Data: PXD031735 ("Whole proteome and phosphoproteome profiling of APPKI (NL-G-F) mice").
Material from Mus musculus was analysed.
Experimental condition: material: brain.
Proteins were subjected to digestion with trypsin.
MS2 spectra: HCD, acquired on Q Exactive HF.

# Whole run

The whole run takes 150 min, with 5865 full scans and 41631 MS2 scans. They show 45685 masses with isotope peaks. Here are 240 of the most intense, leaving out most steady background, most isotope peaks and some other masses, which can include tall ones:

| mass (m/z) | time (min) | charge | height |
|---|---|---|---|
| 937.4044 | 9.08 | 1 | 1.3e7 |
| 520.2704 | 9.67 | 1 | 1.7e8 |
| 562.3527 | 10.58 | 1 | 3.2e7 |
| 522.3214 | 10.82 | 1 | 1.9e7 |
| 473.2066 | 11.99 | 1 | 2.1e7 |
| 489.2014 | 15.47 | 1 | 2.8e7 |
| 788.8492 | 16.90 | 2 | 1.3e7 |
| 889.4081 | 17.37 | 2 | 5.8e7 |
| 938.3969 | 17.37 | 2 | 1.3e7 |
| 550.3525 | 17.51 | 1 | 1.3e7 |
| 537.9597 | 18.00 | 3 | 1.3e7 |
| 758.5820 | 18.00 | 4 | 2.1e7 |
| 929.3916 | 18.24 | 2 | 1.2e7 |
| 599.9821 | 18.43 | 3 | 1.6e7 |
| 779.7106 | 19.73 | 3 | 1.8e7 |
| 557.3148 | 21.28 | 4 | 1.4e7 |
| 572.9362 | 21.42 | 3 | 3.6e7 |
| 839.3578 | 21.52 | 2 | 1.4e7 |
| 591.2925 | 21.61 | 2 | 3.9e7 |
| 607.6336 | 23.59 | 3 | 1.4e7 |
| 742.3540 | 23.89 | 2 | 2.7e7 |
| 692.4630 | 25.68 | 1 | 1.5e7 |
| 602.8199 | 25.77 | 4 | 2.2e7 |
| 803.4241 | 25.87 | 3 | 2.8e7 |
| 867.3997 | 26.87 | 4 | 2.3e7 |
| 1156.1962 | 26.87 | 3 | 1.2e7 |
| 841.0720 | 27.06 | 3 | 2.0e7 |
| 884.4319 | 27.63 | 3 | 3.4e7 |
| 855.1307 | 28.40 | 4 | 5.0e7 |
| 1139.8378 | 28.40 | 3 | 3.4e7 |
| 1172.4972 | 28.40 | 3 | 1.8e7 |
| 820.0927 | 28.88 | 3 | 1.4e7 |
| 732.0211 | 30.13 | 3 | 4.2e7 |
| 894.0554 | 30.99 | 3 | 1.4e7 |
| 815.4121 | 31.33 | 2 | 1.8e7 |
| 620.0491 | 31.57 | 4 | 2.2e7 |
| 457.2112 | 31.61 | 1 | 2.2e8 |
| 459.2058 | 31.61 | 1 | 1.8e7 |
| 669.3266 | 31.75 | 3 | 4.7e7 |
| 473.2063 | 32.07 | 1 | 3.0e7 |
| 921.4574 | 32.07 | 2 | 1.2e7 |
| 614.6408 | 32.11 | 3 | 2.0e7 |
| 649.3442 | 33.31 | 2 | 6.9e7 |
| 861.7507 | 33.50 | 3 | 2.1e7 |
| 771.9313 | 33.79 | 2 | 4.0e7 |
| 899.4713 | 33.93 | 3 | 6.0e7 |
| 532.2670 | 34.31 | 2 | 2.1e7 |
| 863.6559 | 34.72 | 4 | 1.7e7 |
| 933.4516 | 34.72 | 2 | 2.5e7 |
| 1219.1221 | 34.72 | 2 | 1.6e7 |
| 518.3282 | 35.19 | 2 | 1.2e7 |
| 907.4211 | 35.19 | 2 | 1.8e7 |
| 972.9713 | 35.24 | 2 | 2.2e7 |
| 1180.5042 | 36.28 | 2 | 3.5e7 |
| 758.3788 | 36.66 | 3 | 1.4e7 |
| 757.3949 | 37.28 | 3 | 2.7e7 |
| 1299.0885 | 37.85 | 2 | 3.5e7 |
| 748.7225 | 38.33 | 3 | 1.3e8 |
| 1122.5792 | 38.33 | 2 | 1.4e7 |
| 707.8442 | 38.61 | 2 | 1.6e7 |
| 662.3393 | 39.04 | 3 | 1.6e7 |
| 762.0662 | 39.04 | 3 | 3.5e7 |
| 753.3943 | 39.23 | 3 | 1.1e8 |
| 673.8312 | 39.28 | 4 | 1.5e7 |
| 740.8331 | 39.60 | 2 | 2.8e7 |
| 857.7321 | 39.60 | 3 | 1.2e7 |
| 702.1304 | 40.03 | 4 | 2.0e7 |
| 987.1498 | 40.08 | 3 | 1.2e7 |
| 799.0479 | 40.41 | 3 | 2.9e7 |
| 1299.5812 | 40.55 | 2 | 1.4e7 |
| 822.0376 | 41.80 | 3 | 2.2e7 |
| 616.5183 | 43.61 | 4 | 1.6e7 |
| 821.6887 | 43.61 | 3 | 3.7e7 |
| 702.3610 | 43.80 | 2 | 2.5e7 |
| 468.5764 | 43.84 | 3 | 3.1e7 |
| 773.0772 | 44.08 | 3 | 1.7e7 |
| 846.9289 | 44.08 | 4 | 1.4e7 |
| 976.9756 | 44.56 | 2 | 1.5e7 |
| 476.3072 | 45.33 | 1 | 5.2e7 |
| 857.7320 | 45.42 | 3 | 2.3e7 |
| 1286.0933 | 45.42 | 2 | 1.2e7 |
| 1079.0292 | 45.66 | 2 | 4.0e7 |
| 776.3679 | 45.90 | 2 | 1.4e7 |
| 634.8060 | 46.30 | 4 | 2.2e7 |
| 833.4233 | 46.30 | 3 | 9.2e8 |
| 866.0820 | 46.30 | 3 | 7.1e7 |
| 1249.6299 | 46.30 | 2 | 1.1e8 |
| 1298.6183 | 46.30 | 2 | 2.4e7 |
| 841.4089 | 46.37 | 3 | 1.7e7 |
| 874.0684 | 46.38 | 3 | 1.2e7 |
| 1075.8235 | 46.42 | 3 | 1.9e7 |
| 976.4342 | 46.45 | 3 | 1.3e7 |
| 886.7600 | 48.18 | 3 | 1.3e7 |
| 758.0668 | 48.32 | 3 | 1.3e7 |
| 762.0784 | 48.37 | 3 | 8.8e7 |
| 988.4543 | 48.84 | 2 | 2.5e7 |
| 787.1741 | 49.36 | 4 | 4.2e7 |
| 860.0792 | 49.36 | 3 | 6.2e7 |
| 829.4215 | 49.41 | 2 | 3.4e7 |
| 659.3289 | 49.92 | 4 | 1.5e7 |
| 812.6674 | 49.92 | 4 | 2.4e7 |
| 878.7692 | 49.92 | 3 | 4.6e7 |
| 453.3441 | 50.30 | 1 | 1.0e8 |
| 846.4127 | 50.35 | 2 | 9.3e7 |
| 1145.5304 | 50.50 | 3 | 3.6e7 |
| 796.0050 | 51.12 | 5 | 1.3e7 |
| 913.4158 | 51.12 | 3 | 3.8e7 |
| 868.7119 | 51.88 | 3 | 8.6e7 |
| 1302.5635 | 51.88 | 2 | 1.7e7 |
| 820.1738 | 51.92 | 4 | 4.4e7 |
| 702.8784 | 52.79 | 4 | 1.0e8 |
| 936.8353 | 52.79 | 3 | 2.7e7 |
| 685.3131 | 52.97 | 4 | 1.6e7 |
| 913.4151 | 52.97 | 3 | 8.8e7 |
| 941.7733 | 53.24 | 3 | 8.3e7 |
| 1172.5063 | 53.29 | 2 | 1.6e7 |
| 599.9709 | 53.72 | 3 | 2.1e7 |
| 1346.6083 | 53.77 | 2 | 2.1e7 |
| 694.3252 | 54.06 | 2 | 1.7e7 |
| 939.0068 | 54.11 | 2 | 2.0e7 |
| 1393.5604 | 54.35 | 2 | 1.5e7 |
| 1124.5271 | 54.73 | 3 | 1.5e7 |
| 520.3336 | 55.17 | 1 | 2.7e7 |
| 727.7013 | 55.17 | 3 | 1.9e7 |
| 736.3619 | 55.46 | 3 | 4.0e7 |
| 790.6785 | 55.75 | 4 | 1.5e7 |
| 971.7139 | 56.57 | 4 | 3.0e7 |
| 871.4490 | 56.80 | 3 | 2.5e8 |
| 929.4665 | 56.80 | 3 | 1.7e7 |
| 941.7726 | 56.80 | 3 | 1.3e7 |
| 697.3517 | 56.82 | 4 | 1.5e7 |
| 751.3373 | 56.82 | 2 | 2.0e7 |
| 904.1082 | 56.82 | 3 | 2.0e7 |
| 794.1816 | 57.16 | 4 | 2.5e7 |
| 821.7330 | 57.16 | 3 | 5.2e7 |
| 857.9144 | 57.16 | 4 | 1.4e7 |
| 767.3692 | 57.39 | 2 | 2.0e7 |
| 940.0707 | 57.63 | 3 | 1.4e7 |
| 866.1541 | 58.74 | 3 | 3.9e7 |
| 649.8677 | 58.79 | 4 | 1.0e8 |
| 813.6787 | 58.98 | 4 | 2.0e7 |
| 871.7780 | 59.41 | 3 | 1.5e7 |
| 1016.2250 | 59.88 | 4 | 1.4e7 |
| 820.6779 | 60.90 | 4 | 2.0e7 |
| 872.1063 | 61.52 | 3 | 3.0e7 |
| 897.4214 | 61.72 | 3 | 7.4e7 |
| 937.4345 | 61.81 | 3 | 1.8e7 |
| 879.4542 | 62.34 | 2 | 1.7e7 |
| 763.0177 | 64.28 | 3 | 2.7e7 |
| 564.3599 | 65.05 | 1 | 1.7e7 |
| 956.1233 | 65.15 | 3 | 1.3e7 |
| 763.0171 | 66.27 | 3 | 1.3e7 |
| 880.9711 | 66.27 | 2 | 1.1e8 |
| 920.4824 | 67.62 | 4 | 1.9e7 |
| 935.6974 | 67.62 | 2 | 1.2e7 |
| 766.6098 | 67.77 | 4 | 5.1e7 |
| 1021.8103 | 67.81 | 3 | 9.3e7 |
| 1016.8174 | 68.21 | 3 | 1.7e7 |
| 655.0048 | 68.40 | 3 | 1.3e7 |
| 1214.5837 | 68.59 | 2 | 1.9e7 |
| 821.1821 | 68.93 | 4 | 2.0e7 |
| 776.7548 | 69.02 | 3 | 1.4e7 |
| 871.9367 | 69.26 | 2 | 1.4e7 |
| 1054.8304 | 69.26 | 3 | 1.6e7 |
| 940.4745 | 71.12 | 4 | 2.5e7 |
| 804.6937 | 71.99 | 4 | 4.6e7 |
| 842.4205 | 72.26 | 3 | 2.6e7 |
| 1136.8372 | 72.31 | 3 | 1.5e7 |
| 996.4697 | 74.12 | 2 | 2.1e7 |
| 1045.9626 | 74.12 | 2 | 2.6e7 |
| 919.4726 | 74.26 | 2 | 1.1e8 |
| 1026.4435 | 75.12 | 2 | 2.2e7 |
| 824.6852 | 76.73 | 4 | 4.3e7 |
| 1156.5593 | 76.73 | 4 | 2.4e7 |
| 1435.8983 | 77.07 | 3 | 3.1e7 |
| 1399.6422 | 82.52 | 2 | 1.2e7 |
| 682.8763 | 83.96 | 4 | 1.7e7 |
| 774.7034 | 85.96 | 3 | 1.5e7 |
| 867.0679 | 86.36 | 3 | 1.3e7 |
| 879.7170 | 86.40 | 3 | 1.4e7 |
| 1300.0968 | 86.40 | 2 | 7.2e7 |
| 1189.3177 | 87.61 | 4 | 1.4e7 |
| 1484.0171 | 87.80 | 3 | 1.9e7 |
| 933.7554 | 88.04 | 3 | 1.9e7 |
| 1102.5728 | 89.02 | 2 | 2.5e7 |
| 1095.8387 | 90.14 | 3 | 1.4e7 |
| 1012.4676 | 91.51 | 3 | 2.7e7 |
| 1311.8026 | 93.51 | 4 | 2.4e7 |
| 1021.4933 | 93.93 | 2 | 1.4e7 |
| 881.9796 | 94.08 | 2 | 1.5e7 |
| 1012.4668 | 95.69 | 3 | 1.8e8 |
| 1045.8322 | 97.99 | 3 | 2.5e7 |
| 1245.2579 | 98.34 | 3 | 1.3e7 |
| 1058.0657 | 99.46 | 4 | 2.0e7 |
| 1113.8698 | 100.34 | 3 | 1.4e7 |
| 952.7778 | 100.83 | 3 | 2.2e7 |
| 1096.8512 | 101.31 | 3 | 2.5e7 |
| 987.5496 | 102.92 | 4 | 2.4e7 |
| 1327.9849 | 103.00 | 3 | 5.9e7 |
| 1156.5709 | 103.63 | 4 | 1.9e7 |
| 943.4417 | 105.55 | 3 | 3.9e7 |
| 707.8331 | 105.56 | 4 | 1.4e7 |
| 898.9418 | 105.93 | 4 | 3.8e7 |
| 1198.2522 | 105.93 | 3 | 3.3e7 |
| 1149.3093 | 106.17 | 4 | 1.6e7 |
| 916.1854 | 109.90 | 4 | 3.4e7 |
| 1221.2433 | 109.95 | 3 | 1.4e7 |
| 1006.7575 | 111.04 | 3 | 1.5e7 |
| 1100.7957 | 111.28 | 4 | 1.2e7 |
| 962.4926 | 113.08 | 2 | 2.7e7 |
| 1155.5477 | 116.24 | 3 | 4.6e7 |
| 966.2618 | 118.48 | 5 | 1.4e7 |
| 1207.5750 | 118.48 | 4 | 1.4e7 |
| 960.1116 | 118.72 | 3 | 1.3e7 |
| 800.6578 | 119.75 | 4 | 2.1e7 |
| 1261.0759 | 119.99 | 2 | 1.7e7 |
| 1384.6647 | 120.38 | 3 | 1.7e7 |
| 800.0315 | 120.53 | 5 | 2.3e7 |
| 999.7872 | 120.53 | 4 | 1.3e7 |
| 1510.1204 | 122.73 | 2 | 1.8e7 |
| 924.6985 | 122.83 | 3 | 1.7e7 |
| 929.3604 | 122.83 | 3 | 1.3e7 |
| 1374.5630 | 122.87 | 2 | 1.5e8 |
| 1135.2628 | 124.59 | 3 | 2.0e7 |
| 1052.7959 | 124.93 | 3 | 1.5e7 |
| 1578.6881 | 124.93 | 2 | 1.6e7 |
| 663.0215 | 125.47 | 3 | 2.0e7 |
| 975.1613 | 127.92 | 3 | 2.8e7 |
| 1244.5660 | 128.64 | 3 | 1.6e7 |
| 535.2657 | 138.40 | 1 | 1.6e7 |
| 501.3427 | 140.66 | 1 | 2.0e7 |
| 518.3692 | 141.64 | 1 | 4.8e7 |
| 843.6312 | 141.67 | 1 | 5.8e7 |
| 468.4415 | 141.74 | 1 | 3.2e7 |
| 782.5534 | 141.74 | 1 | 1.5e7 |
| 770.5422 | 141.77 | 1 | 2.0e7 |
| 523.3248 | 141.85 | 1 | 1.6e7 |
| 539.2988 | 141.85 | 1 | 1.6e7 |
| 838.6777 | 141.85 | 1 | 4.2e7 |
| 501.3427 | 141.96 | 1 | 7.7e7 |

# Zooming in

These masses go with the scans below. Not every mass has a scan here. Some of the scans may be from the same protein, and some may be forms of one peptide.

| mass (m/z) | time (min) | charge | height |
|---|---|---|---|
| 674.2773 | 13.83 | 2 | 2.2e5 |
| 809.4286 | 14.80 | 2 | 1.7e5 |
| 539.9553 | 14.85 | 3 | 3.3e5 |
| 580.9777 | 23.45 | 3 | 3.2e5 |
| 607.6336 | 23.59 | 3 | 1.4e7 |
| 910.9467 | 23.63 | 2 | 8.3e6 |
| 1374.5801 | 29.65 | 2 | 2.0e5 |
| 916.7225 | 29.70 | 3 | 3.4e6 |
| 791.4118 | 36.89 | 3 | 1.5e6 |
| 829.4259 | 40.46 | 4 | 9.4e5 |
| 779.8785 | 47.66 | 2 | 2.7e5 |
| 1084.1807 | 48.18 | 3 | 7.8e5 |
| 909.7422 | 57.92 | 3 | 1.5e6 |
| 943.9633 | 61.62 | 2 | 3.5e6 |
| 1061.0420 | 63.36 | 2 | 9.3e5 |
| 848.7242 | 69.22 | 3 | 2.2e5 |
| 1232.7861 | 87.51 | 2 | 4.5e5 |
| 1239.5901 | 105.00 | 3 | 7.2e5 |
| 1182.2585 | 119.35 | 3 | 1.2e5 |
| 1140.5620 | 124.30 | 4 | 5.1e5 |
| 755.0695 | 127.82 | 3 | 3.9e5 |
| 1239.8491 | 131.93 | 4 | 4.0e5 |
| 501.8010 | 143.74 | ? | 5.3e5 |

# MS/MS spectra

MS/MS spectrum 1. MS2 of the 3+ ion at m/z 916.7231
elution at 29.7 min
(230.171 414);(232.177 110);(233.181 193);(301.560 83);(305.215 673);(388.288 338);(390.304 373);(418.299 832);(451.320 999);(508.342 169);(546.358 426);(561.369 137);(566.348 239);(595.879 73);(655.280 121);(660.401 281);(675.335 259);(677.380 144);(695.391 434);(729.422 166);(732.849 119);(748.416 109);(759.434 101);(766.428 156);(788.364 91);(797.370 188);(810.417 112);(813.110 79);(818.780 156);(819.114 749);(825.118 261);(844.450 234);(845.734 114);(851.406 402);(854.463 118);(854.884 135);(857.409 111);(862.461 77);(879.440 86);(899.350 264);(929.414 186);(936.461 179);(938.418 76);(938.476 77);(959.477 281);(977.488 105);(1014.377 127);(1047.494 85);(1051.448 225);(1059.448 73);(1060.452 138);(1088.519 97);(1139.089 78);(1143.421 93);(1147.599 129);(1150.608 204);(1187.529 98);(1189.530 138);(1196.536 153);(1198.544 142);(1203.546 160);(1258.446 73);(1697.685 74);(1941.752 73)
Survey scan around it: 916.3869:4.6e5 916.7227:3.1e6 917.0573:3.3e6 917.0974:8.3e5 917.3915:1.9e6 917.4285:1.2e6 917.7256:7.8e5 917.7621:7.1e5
Fragment assignments:
305.215 → intact tag
390.304 → a1
418.299 → b1
451.320 → y1
546.358 → b2
566.348 → y2
660.401 → b3
675.335 → y9-H3PO4++
677.380 → y3-H2O
695.391 → y3
729.422 → b4-H3PO4
732.849 → y10-H3PO4++
797.370 → y11-H3PO4++
810.417 → y4
844.450 → b5-H3PO4
854.884 → y12-H3PO4++
879.440 → y5-H3PO4
936.461 → y6-H3PO4
959.477 → b6-H3PO4
1088.519 → b7-H3PO4
1203.546 → b8-H3PO4
1697.685 → b11-NH3
Best match: [TMTpro]-LQNS[Phospho]DDEDREQGS[Phospho]DEDK[TMTpro]
Confidence: firm, 99%
Alternatives: none in contention
Protein: RNA polymerase-associated protein LEO1 (Leo1, Q5XJE5)

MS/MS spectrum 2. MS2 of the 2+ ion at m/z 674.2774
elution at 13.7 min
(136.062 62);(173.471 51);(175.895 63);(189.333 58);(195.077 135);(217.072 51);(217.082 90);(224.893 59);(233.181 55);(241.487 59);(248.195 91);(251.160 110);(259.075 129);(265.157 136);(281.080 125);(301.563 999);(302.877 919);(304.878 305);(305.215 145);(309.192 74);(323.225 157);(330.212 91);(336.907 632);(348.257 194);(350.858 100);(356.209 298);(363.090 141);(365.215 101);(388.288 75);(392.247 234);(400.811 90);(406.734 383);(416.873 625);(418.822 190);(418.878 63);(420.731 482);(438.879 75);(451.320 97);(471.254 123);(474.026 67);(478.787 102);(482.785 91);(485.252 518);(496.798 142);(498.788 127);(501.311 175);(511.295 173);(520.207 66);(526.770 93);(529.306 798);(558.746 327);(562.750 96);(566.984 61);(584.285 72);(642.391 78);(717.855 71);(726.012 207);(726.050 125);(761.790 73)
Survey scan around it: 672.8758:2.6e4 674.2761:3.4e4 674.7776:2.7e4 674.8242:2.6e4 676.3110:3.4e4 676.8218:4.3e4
Fragment assignments:
217.082 → y2-CH4SO
281.080 → y2
305.215 → intact tag
356.209 → b4-H3PO4++
392.247 → b1
420.731 → b5-H3PO4++
485.252 → b6-H3PO4++
501.311 → a2
511.295 → b2-H2O
529.306 → b2
642.391 → b3
Best match: [TMTpro]-SHIS[Phospho]EEM[Oxidation]D
Confidence: firm, 99%
Alternatives: none in contention
Protein: Serine/arginine-rich splicing factor 1 (Srsf1, H7BX95)

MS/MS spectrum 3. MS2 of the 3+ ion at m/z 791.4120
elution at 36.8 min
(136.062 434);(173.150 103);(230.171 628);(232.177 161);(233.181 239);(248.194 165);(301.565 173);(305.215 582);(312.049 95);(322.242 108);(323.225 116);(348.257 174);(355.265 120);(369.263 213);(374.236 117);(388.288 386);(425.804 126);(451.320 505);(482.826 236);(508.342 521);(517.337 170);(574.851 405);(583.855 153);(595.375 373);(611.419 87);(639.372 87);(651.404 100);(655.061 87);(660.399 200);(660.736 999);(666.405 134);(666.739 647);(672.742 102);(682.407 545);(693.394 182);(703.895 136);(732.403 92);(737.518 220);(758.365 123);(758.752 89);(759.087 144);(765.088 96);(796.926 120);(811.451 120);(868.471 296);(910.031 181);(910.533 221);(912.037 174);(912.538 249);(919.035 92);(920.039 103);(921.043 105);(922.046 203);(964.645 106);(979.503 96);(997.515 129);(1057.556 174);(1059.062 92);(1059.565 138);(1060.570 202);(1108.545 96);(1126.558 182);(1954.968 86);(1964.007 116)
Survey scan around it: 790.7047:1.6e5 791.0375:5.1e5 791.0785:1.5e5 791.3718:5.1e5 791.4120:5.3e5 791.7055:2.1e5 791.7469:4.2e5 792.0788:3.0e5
Fragment assignments:
305.215 → intact tag
369.263 → b1++
425.804 → b2++
451.320 → y1
482.826 → b3++
508.342 → y2
517.337 → b4-H3PO4++
574.851 → b5-H3PO4++
595.375 → y3
639.372 → b6-H3PO4++
682.407 → y4
703.895 → b7-H3PO4++
732.403 → b8-H3PO4++
737.518 → b1
758.752 → prec-H3PO4+++
759.087 → prec-H3PO4+++ iso1
796.926 → b9-H3PO4++
811.451 → y5
868.471 → y6
964.645 → b3
979.503 → y7-H2O
997.515 → y7
1108.545 → y8-H2O
1126.558 → y8
Best match: [TMTpro]-K[TMTpro]LNS[Phospho]DEEGESSGK[TMTpro]
Confidence: firm, 99%
Alternatives: none in contention
Protein: RNA polymerase-associated protein LEO1 (Leo1, Q5XJE5)

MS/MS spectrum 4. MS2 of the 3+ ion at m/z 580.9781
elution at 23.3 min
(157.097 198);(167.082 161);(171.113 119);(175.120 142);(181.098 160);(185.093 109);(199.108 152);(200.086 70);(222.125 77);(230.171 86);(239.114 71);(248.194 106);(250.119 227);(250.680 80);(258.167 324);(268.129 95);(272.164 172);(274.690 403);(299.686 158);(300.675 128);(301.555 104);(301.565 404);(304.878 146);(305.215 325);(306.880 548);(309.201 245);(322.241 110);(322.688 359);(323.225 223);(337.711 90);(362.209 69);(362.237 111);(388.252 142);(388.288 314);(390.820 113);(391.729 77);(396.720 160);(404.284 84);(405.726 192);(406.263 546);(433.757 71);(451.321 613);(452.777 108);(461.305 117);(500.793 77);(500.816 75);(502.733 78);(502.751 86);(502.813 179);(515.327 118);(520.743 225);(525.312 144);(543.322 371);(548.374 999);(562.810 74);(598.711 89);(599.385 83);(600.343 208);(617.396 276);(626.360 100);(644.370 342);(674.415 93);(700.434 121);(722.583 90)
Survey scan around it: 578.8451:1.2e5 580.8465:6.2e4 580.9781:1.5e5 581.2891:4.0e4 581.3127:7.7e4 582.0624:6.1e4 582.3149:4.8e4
Fragment assignments:
157.097 → int PS-CO
167.082 → int PS-H2O
171.113 → int TP-CO
181.098 → int TP-H2O
185.093 → int PS
199.108 → int TP
239.114 → int HT
272.164 → b2++
274.690 → y2++
305.215 → intact tag
309.201 → y3-H3PO4++
322.688 → b3++
362.209 → b4-H2O++
405.726 → b5-H2O++
406.263 → b1
451.321 → y1
515.327 → a2
525.312 → b2-H2O
543.322 → b2
548.374 → y2
617.396 → y3-H3PO4
626.360 → b3-H2O
644.370 → b3
Best match: [TMTpro]-THTPSPTS[Phospho]PK[TMTpro]
Confidence: fair, 80%
Alternatives: [TMTpro]-THTPS[Phospho]PTSPK[TMTpro] (speculative, 15%)
Protein: Adenylyl cyclase-associated protein 2 (Cap2, Q9CYT6)

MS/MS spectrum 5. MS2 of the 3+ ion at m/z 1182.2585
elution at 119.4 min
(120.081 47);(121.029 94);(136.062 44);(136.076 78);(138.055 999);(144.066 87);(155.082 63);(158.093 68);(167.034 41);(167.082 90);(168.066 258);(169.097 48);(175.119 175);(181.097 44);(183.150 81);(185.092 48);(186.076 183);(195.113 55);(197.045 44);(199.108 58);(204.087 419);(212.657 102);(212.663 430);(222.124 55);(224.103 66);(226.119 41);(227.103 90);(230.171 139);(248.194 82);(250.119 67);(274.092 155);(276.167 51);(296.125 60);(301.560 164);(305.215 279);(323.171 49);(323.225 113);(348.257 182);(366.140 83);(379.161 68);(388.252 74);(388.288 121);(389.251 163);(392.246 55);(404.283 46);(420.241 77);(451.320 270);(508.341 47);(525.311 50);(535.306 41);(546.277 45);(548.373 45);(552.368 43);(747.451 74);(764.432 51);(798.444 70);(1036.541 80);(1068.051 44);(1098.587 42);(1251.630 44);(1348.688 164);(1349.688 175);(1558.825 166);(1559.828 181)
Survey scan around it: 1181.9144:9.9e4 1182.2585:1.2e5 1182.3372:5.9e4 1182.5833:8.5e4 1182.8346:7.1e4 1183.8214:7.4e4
Fragment assignments:
120.081 → imm. F
158.093 → y1-NH3
175.119 → y1
276.167 → y2
305.215 → intact tag
389.251 → y3
525.311 → b2-CH4SO
546.277 → b7++
764.432 → y6
798.444 → b5-CH4SO
1036.541 → y9
1098.587 → b8-CH4SO
1251.630 → y11
1348.688 → y12
1349.688 → y12 iso1
1558.825 → y14
1559.828 → y14 iso1
Best match: [TMTpro]-M[Oxidation]HSSVTQATQTS[Phospho]PEVPLPSQSANFLDITR with an M+2 precursor
Confidence: tentative, 55%
Alternatives: [TMTpro]-M[Oxidation]HSSVTQAT[Phospho]QTSPEVPLPSQSANFLDITR with an M+2 precursor (speculative, 15%); [TMTpro]-M[Oxidation]HSSVTQATQT[Phospho]SPEVPLPSQSANFLDITR with an M+2 precursor (speculative, 15%)
Protein: Bridge-like lipid transfer protein family member 3B (Bltp3b, A2RSJ4)

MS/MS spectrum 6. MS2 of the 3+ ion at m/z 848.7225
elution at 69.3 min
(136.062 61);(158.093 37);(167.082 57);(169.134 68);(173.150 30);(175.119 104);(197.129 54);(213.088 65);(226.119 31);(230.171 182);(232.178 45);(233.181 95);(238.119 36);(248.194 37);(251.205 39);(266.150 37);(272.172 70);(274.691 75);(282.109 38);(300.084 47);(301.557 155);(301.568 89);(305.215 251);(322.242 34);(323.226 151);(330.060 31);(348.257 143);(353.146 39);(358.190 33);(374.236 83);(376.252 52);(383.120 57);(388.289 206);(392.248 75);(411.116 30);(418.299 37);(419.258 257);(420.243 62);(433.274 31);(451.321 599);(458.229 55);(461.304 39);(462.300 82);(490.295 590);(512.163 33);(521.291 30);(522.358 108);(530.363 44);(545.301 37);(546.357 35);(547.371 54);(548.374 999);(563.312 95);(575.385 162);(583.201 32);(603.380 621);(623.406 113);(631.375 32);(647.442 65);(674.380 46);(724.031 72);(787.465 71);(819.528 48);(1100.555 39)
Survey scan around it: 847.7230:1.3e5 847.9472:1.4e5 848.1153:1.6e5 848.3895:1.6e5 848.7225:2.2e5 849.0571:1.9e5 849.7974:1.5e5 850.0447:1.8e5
Fragment assignments:
169.134 → int VP-CO
197.129 → int VP
274.691 → y2++
305.215 → intact tag
419.258 → b1
451.321 → y1
462.300 → a2
490.295 → b2
530.363 → y2-H2O
548.374 → y2
575.385 → a3
603.380 → b3
647.442 → y3
787.465 → b5
1100.555 → b8-H3PO4
Best match: [TMTpro]-NAIPSDS[Phospho]EADS[Phospho]DTEVPK[TMTpro] with an M+1 precursor
Confidence: tentative, 40%
Alternatives: [TMTpro]-NAIPSDS[Phospho]EADSDT[Phospho]EVPK[TMTpro] with an M+1 precursor (speculative, 30%); [TMTpro]-NAIPSDSEADS[Phospho]DT[Phospho]EVPK[TMTpro] with an M+1 precursor (speculative, 10%)
Protein: RNA polymerase-associated protein LEO1 (Leo1, Q5XJE5)

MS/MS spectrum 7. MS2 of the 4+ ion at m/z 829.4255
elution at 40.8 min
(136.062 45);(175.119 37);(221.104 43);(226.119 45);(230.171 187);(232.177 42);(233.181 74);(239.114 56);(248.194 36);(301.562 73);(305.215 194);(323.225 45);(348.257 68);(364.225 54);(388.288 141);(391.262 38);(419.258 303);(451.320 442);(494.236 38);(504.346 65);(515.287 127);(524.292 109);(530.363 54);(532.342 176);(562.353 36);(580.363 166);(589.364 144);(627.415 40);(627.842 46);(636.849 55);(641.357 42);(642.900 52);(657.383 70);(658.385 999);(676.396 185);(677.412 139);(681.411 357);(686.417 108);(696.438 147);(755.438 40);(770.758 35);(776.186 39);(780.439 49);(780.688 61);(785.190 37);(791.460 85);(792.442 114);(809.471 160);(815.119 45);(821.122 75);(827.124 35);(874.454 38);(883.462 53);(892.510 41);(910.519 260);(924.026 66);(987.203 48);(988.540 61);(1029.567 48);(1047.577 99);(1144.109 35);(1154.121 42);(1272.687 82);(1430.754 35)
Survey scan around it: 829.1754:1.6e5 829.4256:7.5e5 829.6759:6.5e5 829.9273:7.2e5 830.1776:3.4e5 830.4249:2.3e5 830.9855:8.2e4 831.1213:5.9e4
Fragment assignments:
221.104 → int TH-H2O
226.119 → int PQ
239.114 → int TH
305.215 → intact tag
391.262 → a1
419.258 → b1
451.320 → y1
504.346 → a2
515.287 → y6-H2O++
524.292 → y6++
530.363 → int PK[TMTpro]
532.342 → b2
562.353 → y2-H2O
580.363 → y2
589.364 → b3
627.415 → int PPK[TMTpro]
627.842 → y8-H2O++
636.849 → y8++
642.900 → b7-H2O++
658.385 → b4-H2O
676.396 → b4
681.411 → y3
686.417 → b8-H3PO4++
755.438 → b5-H2O
791.460 → y4-H2O
792.442 → y4-NH3
809.471 → y4
874.454 → y13-H3PO4++
892.510 → y5-H2O
910.519 → y5
1029.567 → y6-H2O
1047.577 → y6
1272.687 → y8
Best match: [TMTpro]-NLGSPPK[TMTpro]S[Phospho]PTHAS[Phospho]PQHTQTEK[TMTpro]
Confidence: tentative, 40%
Alternatives: [TMTpro]-NLGSPPK[TMTpro]S[Phospho]PT[Phospho]HASPQHTQTEK[TMTpro] (speculative, 25%); [TMTpro]-NLGS[Phospho]PPK[TMTpro]S[Phospho]PTHASPQHTQTEK[TMTpro] (speculative, 15%); [TMTpro]-NLGS[Phospho]PPK[TMTpro]SPTHAS[Phospho]PQHTQTEK[TMTpro] (speculative, 10%)
Protein: Bridge-like lipid transfer protein family member 3B (Bltp3b, A2RSJ4)

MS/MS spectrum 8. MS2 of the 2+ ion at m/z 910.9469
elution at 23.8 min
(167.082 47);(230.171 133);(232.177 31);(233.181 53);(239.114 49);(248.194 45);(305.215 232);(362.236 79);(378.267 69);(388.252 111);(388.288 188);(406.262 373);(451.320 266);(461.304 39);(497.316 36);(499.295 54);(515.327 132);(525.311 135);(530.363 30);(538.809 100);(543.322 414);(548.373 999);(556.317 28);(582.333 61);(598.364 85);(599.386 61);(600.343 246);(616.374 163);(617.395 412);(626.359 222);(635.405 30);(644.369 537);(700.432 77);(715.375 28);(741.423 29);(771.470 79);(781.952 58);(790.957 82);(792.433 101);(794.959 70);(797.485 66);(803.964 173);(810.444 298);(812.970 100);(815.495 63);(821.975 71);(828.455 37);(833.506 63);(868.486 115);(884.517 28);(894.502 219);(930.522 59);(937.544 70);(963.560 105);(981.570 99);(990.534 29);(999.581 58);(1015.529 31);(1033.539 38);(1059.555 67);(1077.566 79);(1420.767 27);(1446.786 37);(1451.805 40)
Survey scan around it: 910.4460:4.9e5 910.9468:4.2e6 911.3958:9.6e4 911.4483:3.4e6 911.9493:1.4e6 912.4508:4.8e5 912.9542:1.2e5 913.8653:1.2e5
Fragment assignments:
239.114 → int HT
305.215 → intact tag
378.267 → a1
406.262 → b1
451.320 → y1
515.327 → a2
525.311 → b2-H2O
530.363 → y2-H2O
543.322 → b2
548.373 → y2
616.374 → a3
617.395 → y3-H3PO4
626.359 → b3-H2O
644.369 → b3
715.375 → y3
741.423 → b4
810.444 → b5-H3PO4
815.495 → y5-H3PO4
Best match: [TMTpro]-THTPS[Phospho]PTS[Phospho]PK[TMTpro]
Confidence: good, 90%
Alternatives: none in contention
Protein: Adenylyl cyclase-associated protein 2 (Cap2, Q9CYT6)

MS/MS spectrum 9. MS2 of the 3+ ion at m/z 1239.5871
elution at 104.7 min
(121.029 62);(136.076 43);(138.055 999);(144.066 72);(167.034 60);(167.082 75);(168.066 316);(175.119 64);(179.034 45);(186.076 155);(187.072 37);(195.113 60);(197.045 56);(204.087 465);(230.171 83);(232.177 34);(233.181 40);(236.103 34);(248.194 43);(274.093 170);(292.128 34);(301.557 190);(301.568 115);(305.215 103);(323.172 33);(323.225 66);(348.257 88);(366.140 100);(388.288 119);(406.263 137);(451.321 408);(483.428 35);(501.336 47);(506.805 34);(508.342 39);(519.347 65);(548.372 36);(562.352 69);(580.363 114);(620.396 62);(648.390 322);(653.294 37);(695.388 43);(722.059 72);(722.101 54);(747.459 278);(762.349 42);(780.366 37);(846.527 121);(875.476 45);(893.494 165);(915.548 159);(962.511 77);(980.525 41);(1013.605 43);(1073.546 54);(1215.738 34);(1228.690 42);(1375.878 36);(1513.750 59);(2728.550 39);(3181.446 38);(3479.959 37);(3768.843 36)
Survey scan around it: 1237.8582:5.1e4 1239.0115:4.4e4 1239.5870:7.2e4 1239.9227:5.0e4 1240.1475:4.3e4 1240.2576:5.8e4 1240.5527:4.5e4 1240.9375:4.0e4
Fragment assignments: no assignments
Best match: no peptide assigned

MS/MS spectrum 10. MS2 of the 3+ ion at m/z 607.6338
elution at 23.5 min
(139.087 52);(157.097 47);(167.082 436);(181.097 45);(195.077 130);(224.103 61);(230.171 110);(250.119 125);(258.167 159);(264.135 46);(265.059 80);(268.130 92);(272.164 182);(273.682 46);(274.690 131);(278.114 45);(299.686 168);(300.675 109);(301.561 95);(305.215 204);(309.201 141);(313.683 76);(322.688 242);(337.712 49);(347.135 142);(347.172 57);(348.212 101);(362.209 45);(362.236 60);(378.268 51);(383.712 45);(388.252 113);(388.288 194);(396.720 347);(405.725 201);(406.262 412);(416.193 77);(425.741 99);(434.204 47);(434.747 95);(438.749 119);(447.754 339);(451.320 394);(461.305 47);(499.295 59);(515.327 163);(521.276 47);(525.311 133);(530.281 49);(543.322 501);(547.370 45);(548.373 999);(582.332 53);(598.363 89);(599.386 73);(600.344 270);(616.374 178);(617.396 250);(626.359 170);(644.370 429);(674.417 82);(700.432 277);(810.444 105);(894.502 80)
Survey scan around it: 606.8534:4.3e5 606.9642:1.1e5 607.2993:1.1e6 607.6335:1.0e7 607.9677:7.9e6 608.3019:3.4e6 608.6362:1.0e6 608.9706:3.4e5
The same neutral mass as scan 8, at another charge and at about the same time. The peaks in common include scan 8's b1, b2, b3, y1 and y2.
Fragment assignments:
265.059 → int PS[Phospho]
272.164 → b2++
274.690 → y2++
305.215 → intact tag
309.201 → y3-H3PO4++
313.683 → b3-H2O++
322.688 → b3++
362.209 → b4-H2O++
378.268 → a1
405.725 → b5-H3PO4++
406.262 → b1
451.320 → y1
515.327 → a2
525.311 → b2-H2O
543.322 → b2
548.373 → y2
616.374 → a3
617.396 → y3-H3PO4
626.359 → b3-H2O
644.370 → b3
810.444 → b5-H3PO4
Best match: [TMTpro]-THTPS[Phospho]PTS[Phospho]PK[TMTpro]
Confidence: good, 95%
Alternatives: none in contention
Protein: Adenylyl cyclase-associated protein 2 (Cap2, Q9CYT6)

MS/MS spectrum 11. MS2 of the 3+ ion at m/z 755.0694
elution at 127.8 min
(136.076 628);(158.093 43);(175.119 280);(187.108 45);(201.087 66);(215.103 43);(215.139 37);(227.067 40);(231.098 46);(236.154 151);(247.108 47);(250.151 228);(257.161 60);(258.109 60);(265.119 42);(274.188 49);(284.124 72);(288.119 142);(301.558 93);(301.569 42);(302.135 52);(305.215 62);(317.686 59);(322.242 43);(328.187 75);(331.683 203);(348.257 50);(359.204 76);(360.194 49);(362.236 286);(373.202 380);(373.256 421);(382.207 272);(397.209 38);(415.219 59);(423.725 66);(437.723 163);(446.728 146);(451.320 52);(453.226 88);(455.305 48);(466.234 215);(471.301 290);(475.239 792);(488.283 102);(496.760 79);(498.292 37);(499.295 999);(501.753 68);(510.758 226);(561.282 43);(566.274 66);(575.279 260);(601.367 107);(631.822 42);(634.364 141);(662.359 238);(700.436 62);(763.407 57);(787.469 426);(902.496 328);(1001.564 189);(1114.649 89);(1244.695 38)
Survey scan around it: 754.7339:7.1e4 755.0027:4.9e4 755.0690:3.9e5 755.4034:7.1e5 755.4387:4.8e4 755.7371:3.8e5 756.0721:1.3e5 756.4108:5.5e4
Fragment assignments:
136.076 → imm. Y
158.093 → y1-NH3
175.119 → y1
187.108 → int SV
201.087 → int AE
215.103 → int VD
231.098 → int TE
247.108 → int YT-H2O
250.151 → b2++
257.161 → y2-NH3
258.109 → int EGA
265.119 → int YT
274.188 → y2
284.124 → int VDS-H2O
288.119 → int TEG
302.135 → int VDS
305.215 → intact tag
328.187 → int LVD
331.683 → b3++
362.236 → b1
373.202 → b4-H2O++
373.256 → y3
382.207 → b4++
415.219 → int LVDS
437.723 → b5-H2O++
446.728 → b5++
466.234 → b6-H2O++
471.301 → a2
475.239 → b6++
488.283 → y4
499.295 → b2
501.753 → b7-H2O++
510.758 → b7++
566.274 → b8-H2O++
575.279 → b8++
601.367 → y5
631.822 → b9++
634.364 → a3
662.359 → b3
700.436 → y6
763.407 → b4
787.469 → y7
902.496 → y8
1001.564 → y9
1114.649 → y10
Best match: [TMTpro]-GHYTEGAELVDSVLDVVR
Confidence: firm, 99%
Alternatives: none in contention
Protein: Tubulin beta-4B chain (Tubb4b, P68372) (or a close relative)

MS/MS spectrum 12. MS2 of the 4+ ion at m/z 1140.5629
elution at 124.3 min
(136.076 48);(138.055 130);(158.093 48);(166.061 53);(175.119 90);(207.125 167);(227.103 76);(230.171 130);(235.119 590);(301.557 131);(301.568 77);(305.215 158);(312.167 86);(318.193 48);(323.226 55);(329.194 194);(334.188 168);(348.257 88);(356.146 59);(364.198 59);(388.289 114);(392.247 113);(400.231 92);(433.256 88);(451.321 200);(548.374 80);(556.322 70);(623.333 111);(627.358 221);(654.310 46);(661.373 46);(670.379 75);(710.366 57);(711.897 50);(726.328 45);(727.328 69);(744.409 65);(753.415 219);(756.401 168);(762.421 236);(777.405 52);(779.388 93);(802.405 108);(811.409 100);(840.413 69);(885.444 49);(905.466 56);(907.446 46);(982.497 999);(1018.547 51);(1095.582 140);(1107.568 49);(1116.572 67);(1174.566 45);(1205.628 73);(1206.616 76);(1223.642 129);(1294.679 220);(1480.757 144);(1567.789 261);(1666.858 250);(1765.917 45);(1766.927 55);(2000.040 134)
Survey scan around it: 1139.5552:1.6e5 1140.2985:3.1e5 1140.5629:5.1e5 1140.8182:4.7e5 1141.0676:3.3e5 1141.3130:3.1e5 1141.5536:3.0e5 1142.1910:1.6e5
Fragment assignments:
158.093 → y1-NH3
175.119 → y1
207.125 → int PH-CO
227.103 → int PE
235.119 → int PH
305.215 → intact tag
312.167 → y3-NH3
329.194 → y3
334.188 → int PHV
356.146 → int PEE
392.247 → b1
400.231 → y4
433.256 → int PHVV
556.322 → y6
623.333 → b4
627.358 → y7
670.379 → b8-H3PO4++
710.366 → b5
756.401 → y8
779.388 → b6-H3PO4
811.409 → b10-H3PO4++
885.444 → y9
907.446 → b7-H3PO4
982.497 → y10
1095.582 → y11
1174.566 → b17-H3PO4++
1205.628 → y12-H2O
1206.616 → y12-NH3
1223.642 → y12
1294.679 → y13
1480.757 → y14
1567.789 → y15
1666.858 → y16
1765.917 → y17
1766.927 → y17 iso1
2000.040 → y19
Best match: [TMTpro]-SSGSSS[Phospho]QK[TMTpro]TT[Phospho]PEGSELNIPHVVSWAQIPEEAGVAPGR with an M+1 precursor
Confidence: fair, 65%
Alternatives: [TMTpro]-SSGSSS[Phospho]QK[TMTpro]T[Phospho]TPEGSELNIPHVVSWAQIPEEAGVAPGR with an M+1 precursor (speculative, 15%)
Protein: Calmodulin-regulated spectrin-associated protein 2 (Camsap2, Q8C1B1)

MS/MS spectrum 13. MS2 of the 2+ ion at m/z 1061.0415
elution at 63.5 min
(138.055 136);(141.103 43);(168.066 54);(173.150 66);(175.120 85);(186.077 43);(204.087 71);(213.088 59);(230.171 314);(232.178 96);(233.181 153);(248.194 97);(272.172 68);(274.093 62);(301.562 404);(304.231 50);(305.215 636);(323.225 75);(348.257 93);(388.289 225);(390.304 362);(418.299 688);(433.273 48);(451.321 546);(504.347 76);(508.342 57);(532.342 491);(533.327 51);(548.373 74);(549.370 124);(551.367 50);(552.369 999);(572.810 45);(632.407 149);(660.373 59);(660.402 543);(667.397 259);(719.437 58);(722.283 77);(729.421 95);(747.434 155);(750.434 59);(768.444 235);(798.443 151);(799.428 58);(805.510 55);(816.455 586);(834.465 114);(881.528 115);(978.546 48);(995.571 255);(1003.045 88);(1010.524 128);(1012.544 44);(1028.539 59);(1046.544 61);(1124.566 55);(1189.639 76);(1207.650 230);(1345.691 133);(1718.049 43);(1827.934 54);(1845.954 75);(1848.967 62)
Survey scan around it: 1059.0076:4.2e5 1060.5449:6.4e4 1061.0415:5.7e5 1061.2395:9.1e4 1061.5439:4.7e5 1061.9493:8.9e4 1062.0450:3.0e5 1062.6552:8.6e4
Fragment assignments:
213.088 → int PD
305.215 → intact tag
390.304 → a1
418.299 → b1
451.321 → y1
504.347 → a2
532.342 → b2
552.369 → y2
632.407 → a3
660.402 → b3
667.397 → y3
719.437 → a4
729.421 → b4-H2O
747.434 → b4
750.434 → y4-H2O
768.444 → y4
816.455 → b5-H3PO4
881.528 → y5
978.546 → y6-NH3
995.571 → y6
1028.539 → b7-H3PO4
1189.639 → y8-H2O
1207.650 → y8
Best match: [TMTpro]-LNQSS[Phospho]PDNLTDTK[TMTpro]
Confidence: firm, 99%
Alternatives: none in contention
Protein: Calmodulin-regulated spectrin-associated protein 2 (Camsap2, Q8C1B1)

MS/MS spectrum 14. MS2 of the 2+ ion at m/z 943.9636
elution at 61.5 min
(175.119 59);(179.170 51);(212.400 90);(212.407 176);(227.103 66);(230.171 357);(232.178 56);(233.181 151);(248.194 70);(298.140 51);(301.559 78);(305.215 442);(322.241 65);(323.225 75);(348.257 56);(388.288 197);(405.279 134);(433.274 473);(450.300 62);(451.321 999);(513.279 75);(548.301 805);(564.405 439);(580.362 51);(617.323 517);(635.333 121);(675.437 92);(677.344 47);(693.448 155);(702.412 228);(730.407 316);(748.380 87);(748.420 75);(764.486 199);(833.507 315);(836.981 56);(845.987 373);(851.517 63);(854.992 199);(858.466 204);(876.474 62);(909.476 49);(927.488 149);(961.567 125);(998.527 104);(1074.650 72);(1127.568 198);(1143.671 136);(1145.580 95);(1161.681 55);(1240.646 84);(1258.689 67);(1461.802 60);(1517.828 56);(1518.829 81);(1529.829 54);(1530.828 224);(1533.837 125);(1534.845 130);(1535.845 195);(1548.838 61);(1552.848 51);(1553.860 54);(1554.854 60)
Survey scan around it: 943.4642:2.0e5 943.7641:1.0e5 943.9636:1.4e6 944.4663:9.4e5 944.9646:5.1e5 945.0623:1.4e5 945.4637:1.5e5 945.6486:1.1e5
Fragment assignments:
305.215 → intact tag
405.279 → a1
433.274 → b1
451.321 → y1
548.301 → b2
564.405 → y2
617.323 → b3-H3PO4
675.437 → y3-H2O
693.448 → y3
730.407 → b4-H3PO4
764.486 → y4
833.507 → y5-H3PO4
858.466 → b5-H3PO4
961.567 → y6-H3PO4
1074.650 → y7-H3PO4
Best match: [TMTpro]-QDS[Phospho]IQS[Phospho]AELK[TMTpro]
Confidence: firm, 99%
Alternatives: none in contention
Protein: Isoform 3 of Fibroblast growth factor 13 (Fgf13, P70377-3) (or a close relative)

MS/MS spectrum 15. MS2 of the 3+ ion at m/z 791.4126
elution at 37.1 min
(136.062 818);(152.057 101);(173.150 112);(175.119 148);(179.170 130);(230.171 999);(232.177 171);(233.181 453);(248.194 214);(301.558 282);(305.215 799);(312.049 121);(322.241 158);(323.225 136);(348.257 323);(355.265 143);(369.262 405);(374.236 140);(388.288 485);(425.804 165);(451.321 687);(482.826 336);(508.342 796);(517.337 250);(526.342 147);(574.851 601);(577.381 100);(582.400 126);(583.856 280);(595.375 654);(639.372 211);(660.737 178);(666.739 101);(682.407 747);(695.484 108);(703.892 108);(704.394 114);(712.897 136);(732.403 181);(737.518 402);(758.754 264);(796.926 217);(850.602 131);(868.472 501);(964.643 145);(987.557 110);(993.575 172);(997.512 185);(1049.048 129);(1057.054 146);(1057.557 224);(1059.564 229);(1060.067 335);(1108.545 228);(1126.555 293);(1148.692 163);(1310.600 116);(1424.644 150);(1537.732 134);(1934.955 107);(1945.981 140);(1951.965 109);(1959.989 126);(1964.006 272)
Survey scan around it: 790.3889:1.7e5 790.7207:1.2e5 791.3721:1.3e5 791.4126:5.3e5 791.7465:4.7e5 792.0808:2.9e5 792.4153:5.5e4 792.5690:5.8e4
The same precursor as scan 3 and at about the same time. Shared peaks include that scan's b3++, y1, y2, y3, y4, y6, y7 and y8.
Fragment assignments:
305.215 → intact tag
369.262 → b1++
425.804 → b2++
451.321 → y1
482.826 → b3++
508.342 → y2
517.337 → b4-H3PO4++
574.851 → b5-H3PO4++
595.375 → y3
639.372 → b6-H3PO4++
682.407 → y4
703.892 → b7-H3PO4++
704.394 → b7-H3PO4++ iso1
732.403 → b8-H3PO4++
737.518 → b1
758.754 → prec-H3PO4+++
796.926 → b9-H3PO4++
850.602 → b2
868.472 → y6
964.643 → b3
997.512 → y7
1108.545 → y8-H2O
1126.555 → y8
1148.692 → b5-H3PO4
1310.600 → y10-H3PO4
1424.644 → y11-H3PO4
1537.732 → y12-H3PO4
Best match: [TMTpro]-K[TMTpro]LNS[Phospho]DEEGESSGK[TMTpro]
Confidence: firm, 99%
Alternatives: none in contention
Protein: RNA polymerase-associated protein LEO1 (Leo1, Q5XJE5)

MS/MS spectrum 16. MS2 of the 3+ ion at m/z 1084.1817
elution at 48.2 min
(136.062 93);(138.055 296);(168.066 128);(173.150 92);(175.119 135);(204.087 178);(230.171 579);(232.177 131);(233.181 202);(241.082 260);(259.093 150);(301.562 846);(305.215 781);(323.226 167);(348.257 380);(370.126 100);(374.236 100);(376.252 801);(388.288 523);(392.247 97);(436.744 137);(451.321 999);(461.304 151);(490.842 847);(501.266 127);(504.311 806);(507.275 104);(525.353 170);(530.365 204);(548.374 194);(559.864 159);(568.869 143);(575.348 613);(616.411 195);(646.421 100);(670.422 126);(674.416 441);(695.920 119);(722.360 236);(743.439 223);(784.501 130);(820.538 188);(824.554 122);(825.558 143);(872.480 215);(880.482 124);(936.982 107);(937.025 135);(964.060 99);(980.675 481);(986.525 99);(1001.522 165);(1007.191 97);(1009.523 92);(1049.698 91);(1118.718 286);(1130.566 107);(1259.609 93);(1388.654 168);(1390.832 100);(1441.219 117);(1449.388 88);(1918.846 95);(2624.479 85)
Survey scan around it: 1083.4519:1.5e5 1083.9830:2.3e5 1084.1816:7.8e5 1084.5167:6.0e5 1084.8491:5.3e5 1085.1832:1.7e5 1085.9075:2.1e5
Fragment assignments:
241.082 → int EE-H2O
259.093 → int EE
305.215 → intact tag
348.257 → a1
376.252 → b1
451.321 → y1
490.842 → y3++
504.311 → b2
525.353 → y4-H3PO4++
530.365 → int PK[TMTpro]
568.869 → y5-H3PO4++
575.348 → b3
646.421 → a4
674.416 → b4
743.439 → b5-H3PO4
872.480 → b6-H3PO4
980.675 → y3
1001.522 → b7-H3PO4
1049.698 → y4-H3PO4
1130.566 → b8-H3PO4
1259.609 → b9-H3PO4
1388.654 → b10-H3PO4
1918.846 → b15-H3PO4
Best match: [TMTpro]-AQAVS[Phospho]EEEEEEEGQSSS[Phospho]PK[TMTpro]K[TMTpro]
Confidence: firm, 99%
Alternatives: none in contention
Protein: ATP-dependent RNA helicase DDX24 (Ddx24, Q9ESV0)

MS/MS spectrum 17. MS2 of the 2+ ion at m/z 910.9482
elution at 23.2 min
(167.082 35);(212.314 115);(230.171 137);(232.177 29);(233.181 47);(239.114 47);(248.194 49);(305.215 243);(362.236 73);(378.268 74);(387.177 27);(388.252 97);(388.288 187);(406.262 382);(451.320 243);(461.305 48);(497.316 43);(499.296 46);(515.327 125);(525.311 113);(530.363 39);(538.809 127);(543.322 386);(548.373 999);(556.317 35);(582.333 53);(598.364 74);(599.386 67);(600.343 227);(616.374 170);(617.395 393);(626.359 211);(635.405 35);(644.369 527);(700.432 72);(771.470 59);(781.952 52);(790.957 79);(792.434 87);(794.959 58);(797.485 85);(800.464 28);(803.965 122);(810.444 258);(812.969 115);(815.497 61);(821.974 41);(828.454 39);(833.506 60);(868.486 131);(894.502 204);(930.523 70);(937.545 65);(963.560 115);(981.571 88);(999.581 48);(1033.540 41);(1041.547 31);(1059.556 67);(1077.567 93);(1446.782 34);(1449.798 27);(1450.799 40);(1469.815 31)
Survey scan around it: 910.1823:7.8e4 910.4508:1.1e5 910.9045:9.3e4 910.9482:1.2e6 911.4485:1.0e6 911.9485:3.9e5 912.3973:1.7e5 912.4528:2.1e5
Same neutral mass as scan 10, in a different charge state and at about the same time. Recurring here: that scan's b1, b2, b3, y1 and y2.
Fragment assignments:
239.114 → int HT
305.215 → intact tag
378.268 → a1
406.262 → b1
451.320 → y1
515.327 → a2
525.311 → b2-H2O
530.363 → y2-H2O
543.322 → b2
548.373 → y2
616.374 → a3
617.395 → y3-H3PO4
626.359 → b3-H2O
644.369 → b3
810.444 → b5-H3PO4
815.497 → y5-H3PO4
Best match: [TMTpro]-THTPS[Phospho]PTS[Phospho]PK[TMTpro]
Confidence: tentative, 50%
Alternatives: [TMTpro]-THT[Phospho]PSPTS[Phospho]PK[TMTpro] (speculative, 20%); [TMTpro]-THTPS[Phospho]PT[Phospho]SPK[TMTpro] (speculative, 10%); [TMTpro]-THT[Phospho]PS[Phospho]PTSPK[TMTpro] (speculative, 5%)
Protein: Adenylyl cyclase-associated protein 2 (Cap2, Q9CYT6)

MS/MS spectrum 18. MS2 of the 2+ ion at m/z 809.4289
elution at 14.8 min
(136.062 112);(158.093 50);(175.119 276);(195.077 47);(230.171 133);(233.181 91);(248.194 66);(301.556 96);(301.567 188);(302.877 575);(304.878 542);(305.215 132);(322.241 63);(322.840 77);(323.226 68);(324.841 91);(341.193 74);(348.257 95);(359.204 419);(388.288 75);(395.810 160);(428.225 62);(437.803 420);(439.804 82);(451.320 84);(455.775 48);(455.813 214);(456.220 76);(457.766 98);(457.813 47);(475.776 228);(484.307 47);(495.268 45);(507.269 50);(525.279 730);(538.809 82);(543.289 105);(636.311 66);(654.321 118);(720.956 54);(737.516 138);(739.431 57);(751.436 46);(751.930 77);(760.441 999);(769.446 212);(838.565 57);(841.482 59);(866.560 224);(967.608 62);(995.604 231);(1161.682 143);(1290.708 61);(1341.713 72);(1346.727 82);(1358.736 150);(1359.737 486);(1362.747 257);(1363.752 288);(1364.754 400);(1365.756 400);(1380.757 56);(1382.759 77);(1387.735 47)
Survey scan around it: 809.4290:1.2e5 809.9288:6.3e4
Fragment assignments:
158.093 → y1-NH3
175.119 → y1
305.215 → intact tag
341.193 → y3-H2O
359.204 → y3
428.225 → y4-H3PO4
525.279 → y5-H3PO4
654.321 → y6-H3PO4
737.516 → b1
760.441 → prec-H3PO4++
838.565 → a2
866.560 → b2
967.608 → a3
995.604 → b3
1161.682 → b5-H3PO4
Best match: [TMTpro]-K[TMTpro]EEPS[Phospho]PSR
Confidence: firm, 99%
Alternatives: none in contention
Protein: Adenylyl cyclase-associated protein 2 (Cap2, Q9CYT6)

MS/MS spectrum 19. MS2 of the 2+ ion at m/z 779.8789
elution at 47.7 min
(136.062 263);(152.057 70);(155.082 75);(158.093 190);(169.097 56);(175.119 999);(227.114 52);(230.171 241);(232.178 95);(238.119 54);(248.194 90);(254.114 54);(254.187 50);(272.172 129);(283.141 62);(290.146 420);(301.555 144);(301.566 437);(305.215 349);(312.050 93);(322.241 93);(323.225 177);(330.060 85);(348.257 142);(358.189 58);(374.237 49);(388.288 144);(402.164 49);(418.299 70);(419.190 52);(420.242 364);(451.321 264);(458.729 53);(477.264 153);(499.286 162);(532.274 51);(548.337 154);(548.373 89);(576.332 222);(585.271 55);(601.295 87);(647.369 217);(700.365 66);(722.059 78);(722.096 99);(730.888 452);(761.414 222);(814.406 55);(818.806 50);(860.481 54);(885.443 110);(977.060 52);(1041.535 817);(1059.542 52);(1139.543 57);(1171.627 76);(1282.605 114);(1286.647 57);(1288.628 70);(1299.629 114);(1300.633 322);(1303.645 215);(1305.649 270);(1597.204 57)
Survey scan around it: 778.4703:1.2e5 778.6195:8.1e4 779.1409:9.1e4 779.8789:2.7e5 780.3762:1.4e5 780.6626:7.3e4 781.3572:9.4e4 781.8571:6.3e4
Fragment assignments:
158.093 → y1-NH3
175.119 → y1
290.146 → y2
305.215 → intact tag
402.164 → y3-NH3
419.190 → y3
420.242 → b1
477.264 → b2
532.274 → y4
548.337 → a3
576.332 → b3
601.295 → y5-H3PO4
647.369 → b4
700.365 → y6-H3PO4
730.888 → prec-H3PO4++
761.414 → b5
814.406 → y7-H3PO4
860.481 → b6
885.443 → y8-H3PO4
1041.535 → y10-H3PO4
1171.627 → b9-H3PO4
1286.647 → b10-H3PO4
Best match: [TMTpro]-DGVANVS[Phospho]IEDR
Confidence: firm, 99%
Alternatives: none in contention
Protein: Superoxide dismutase [Cu-Zn] (Sod1, P08228)

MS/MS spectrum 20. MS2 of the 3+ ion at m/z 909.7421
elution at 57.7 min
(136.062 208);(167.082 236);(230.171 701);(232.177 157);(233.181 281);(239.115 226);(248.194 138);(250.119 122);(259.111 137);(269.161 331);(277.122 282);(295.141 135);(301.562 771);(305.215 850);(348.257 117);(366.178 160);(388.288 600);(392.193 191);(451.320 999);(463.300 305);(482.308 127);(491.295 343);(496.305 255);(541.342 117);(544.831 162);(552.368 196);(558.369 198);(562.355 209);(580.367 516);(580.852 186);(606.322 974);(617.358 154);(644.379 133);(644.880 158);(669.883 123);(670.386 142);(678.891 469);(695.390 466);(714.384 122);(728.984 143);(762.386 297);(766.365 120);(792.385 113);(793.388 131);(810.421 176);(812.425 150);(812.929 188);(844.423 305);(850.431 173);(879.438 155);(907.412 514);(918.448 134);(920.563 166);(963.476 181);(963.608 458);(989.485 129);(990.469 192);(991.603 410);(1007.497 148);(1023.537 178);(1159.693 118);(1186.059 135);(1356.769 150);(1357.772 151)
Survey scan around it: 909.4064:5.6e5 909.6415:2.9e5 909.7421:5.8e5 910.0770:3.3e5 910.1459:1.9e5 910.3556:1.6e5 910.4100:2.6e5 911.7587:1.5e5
Fragment assignments:
305.215 → intact tag
451.320 → y1
463.300 → a1
491.295 → b1
562.355 → y2-H2O
580.367 → y2
606.322 → b2
695.390 → y3
762.386 → b8-H3PO4++
792.385 → b4
793.388 → y4-NH3
810.421 → y4
879.438 → y5-H3PO4
907.412 → b5
1007.497 → y6-H3PO4
Best match: [TMTpro]-WDGEDK[TMTpro]S[Phospho]DQS[Phospho]DDEK[TMTpro] with an M+1 precursor
Confidence: firm, 99%
Alternatives: none in contention
Protein: RNA polymerase-associated protein LEO1 (Leo1, Q5XJE5)

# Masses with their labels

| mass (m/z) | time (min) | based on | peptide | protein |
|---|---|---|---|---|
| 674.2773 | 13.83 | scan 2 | [TMTpro]-SHIS[Phospho]EEM[Oxidation]D | Srsf1 |
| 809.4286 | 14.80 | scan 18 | [TMTpro]-K[TMTpro]EEPS[Phospho]PSR | Cap2 |
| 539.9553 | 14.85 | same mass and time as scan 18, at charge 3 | [TMTpro]-K[TMTpro]EEPS[Phospho]PSR | Cap2 |
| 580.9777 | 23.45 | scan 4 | [TMTpro]-THTPSPTS[Phospho]PK[TMTpro] (site uncertain) | Cap2 |
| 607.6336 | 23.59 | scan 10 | [TMTpro]-THTPS[Phospho]PTS[Phospho]PK[TMTpro] | Cap2 |
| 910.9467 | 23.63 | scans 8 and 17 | [TMTpro]-THTPS[Phospho]PTS[Phospho]PK[TMTpro] | Cap2 |
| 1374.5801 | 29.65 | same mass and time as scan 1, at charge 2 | [TMTpro]-LQNS[Phospho]DDEDREQGS[Phospho]DEDK[TMTpro] | Leo1 |
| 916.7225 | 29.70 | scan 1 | [TMTpro]-LQNS[Phospho]DDEDREQGS[Phospho]DEDK[TMTpro] | Leo1 |
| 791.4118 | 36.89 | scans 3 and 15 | [TMTpro]-K[TMTpro]LNS[Phospho]DEEGESSGK[TMTpro] | Leo1 |
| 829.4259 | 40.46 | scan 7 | [TMTpro]-NLGSPPK[TMTpro]S[Phospho]PTHAS[Phospho]PQHTQTEK[TMTpro] (site uncertain) | Bltp3b |
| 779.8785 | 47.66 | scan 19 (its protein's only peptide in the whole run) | [TMTpro]-DGVANVS[Phospho]IEDR | Sod1 (rests on one peptide) |
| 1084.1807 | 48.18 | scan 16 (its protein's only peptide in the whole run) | [TMTpro]-AQAVS[Phospho]EEEEEEEGQSSS[Phospho]PK[TMTpro]K[TMTpro] | Ddx24 (rests on one peptide) |
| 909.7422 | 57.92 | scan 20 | [TMTpro]-WDGEDK[TMTpro]S[Phospho]DQS[Phospho]DDEK[TMTpro] with an M+1 precursor | Leo1 |
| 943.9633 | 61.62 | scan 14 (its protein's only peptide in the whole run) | [TMTpro]-QDS[Phospho]IQS[Phospho]AELK[TMTpro] | Fgf13 (or a close relative) (rests on one peptide) |
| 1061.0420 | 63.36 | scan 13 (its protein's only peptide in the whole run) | [TMTpro]-LNQSS[Phospho]PDNLTDTK[TMTpro] | Camsap2 (rests on one peptide) |
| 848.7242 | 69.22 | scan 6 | [TMTpro]-NAIPSDS[Phospho]EADS[Phospho]DTEVPK[TMTpro] with an M+1 precursor (site uncertain) | Leo1 |
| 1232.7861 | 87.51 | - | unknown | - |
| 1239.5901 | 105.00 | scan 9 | unknown | - |
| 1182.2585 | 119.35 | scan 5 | [TMTpro]-M[Oxidation]HSSVTQATQTS[Phospho]PEVPLPSQSANFLDITR with an M+2 precursor (site uncertain) | Bltp3b |
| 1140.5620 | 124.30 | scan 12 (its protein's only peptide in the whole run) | [TMTpro]-SSGSSS[Phospho]QK[TMTpro]TT[Phospho]PEGSELNIPHVVSWAQIPEEAGVAPGR with an M+1 precursor (site uncertain) | Camsap2 (rests on one peptide) |
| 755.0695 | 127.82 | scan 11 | [TMTpro]-GHYTEGAELVDSVLDVVR | Tubb4b (or a close relative) |
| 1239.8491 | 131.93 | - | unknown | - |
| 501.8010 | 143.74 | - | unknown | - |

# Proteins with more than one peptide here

- Scans 1, 3, 6, 15 and 20: 4 peptides of RNA polymerase-associated protein LEO1 (Leo1, Q5XJE5). These scans cover residues 145-175, 291-307 and 628-640 of its 667 residues.
- Scans 4, 8, 10, 17 and 18: 2 peptides of Adenylyl cyclase-associated protein 2 (Cap2, Q9CYT6). These scans cover residues 253-260 and 304-313 of its 476 residues.
- Scans 5 and 7: 2 peptides of Bridge-like lipid transfer protein family member 3B (Bltp3b, A2RSJ4). These scans cover residues 411-431 and 1389-1417 of its 1457 residues.
- Scans 12 and 13: 2 peptides of Calmodulin-regulated spectrin-associated protein 2 (Camsap2, Q8C1B1). These scans cover residues 569-581 and 689-725 of its 1461 residues.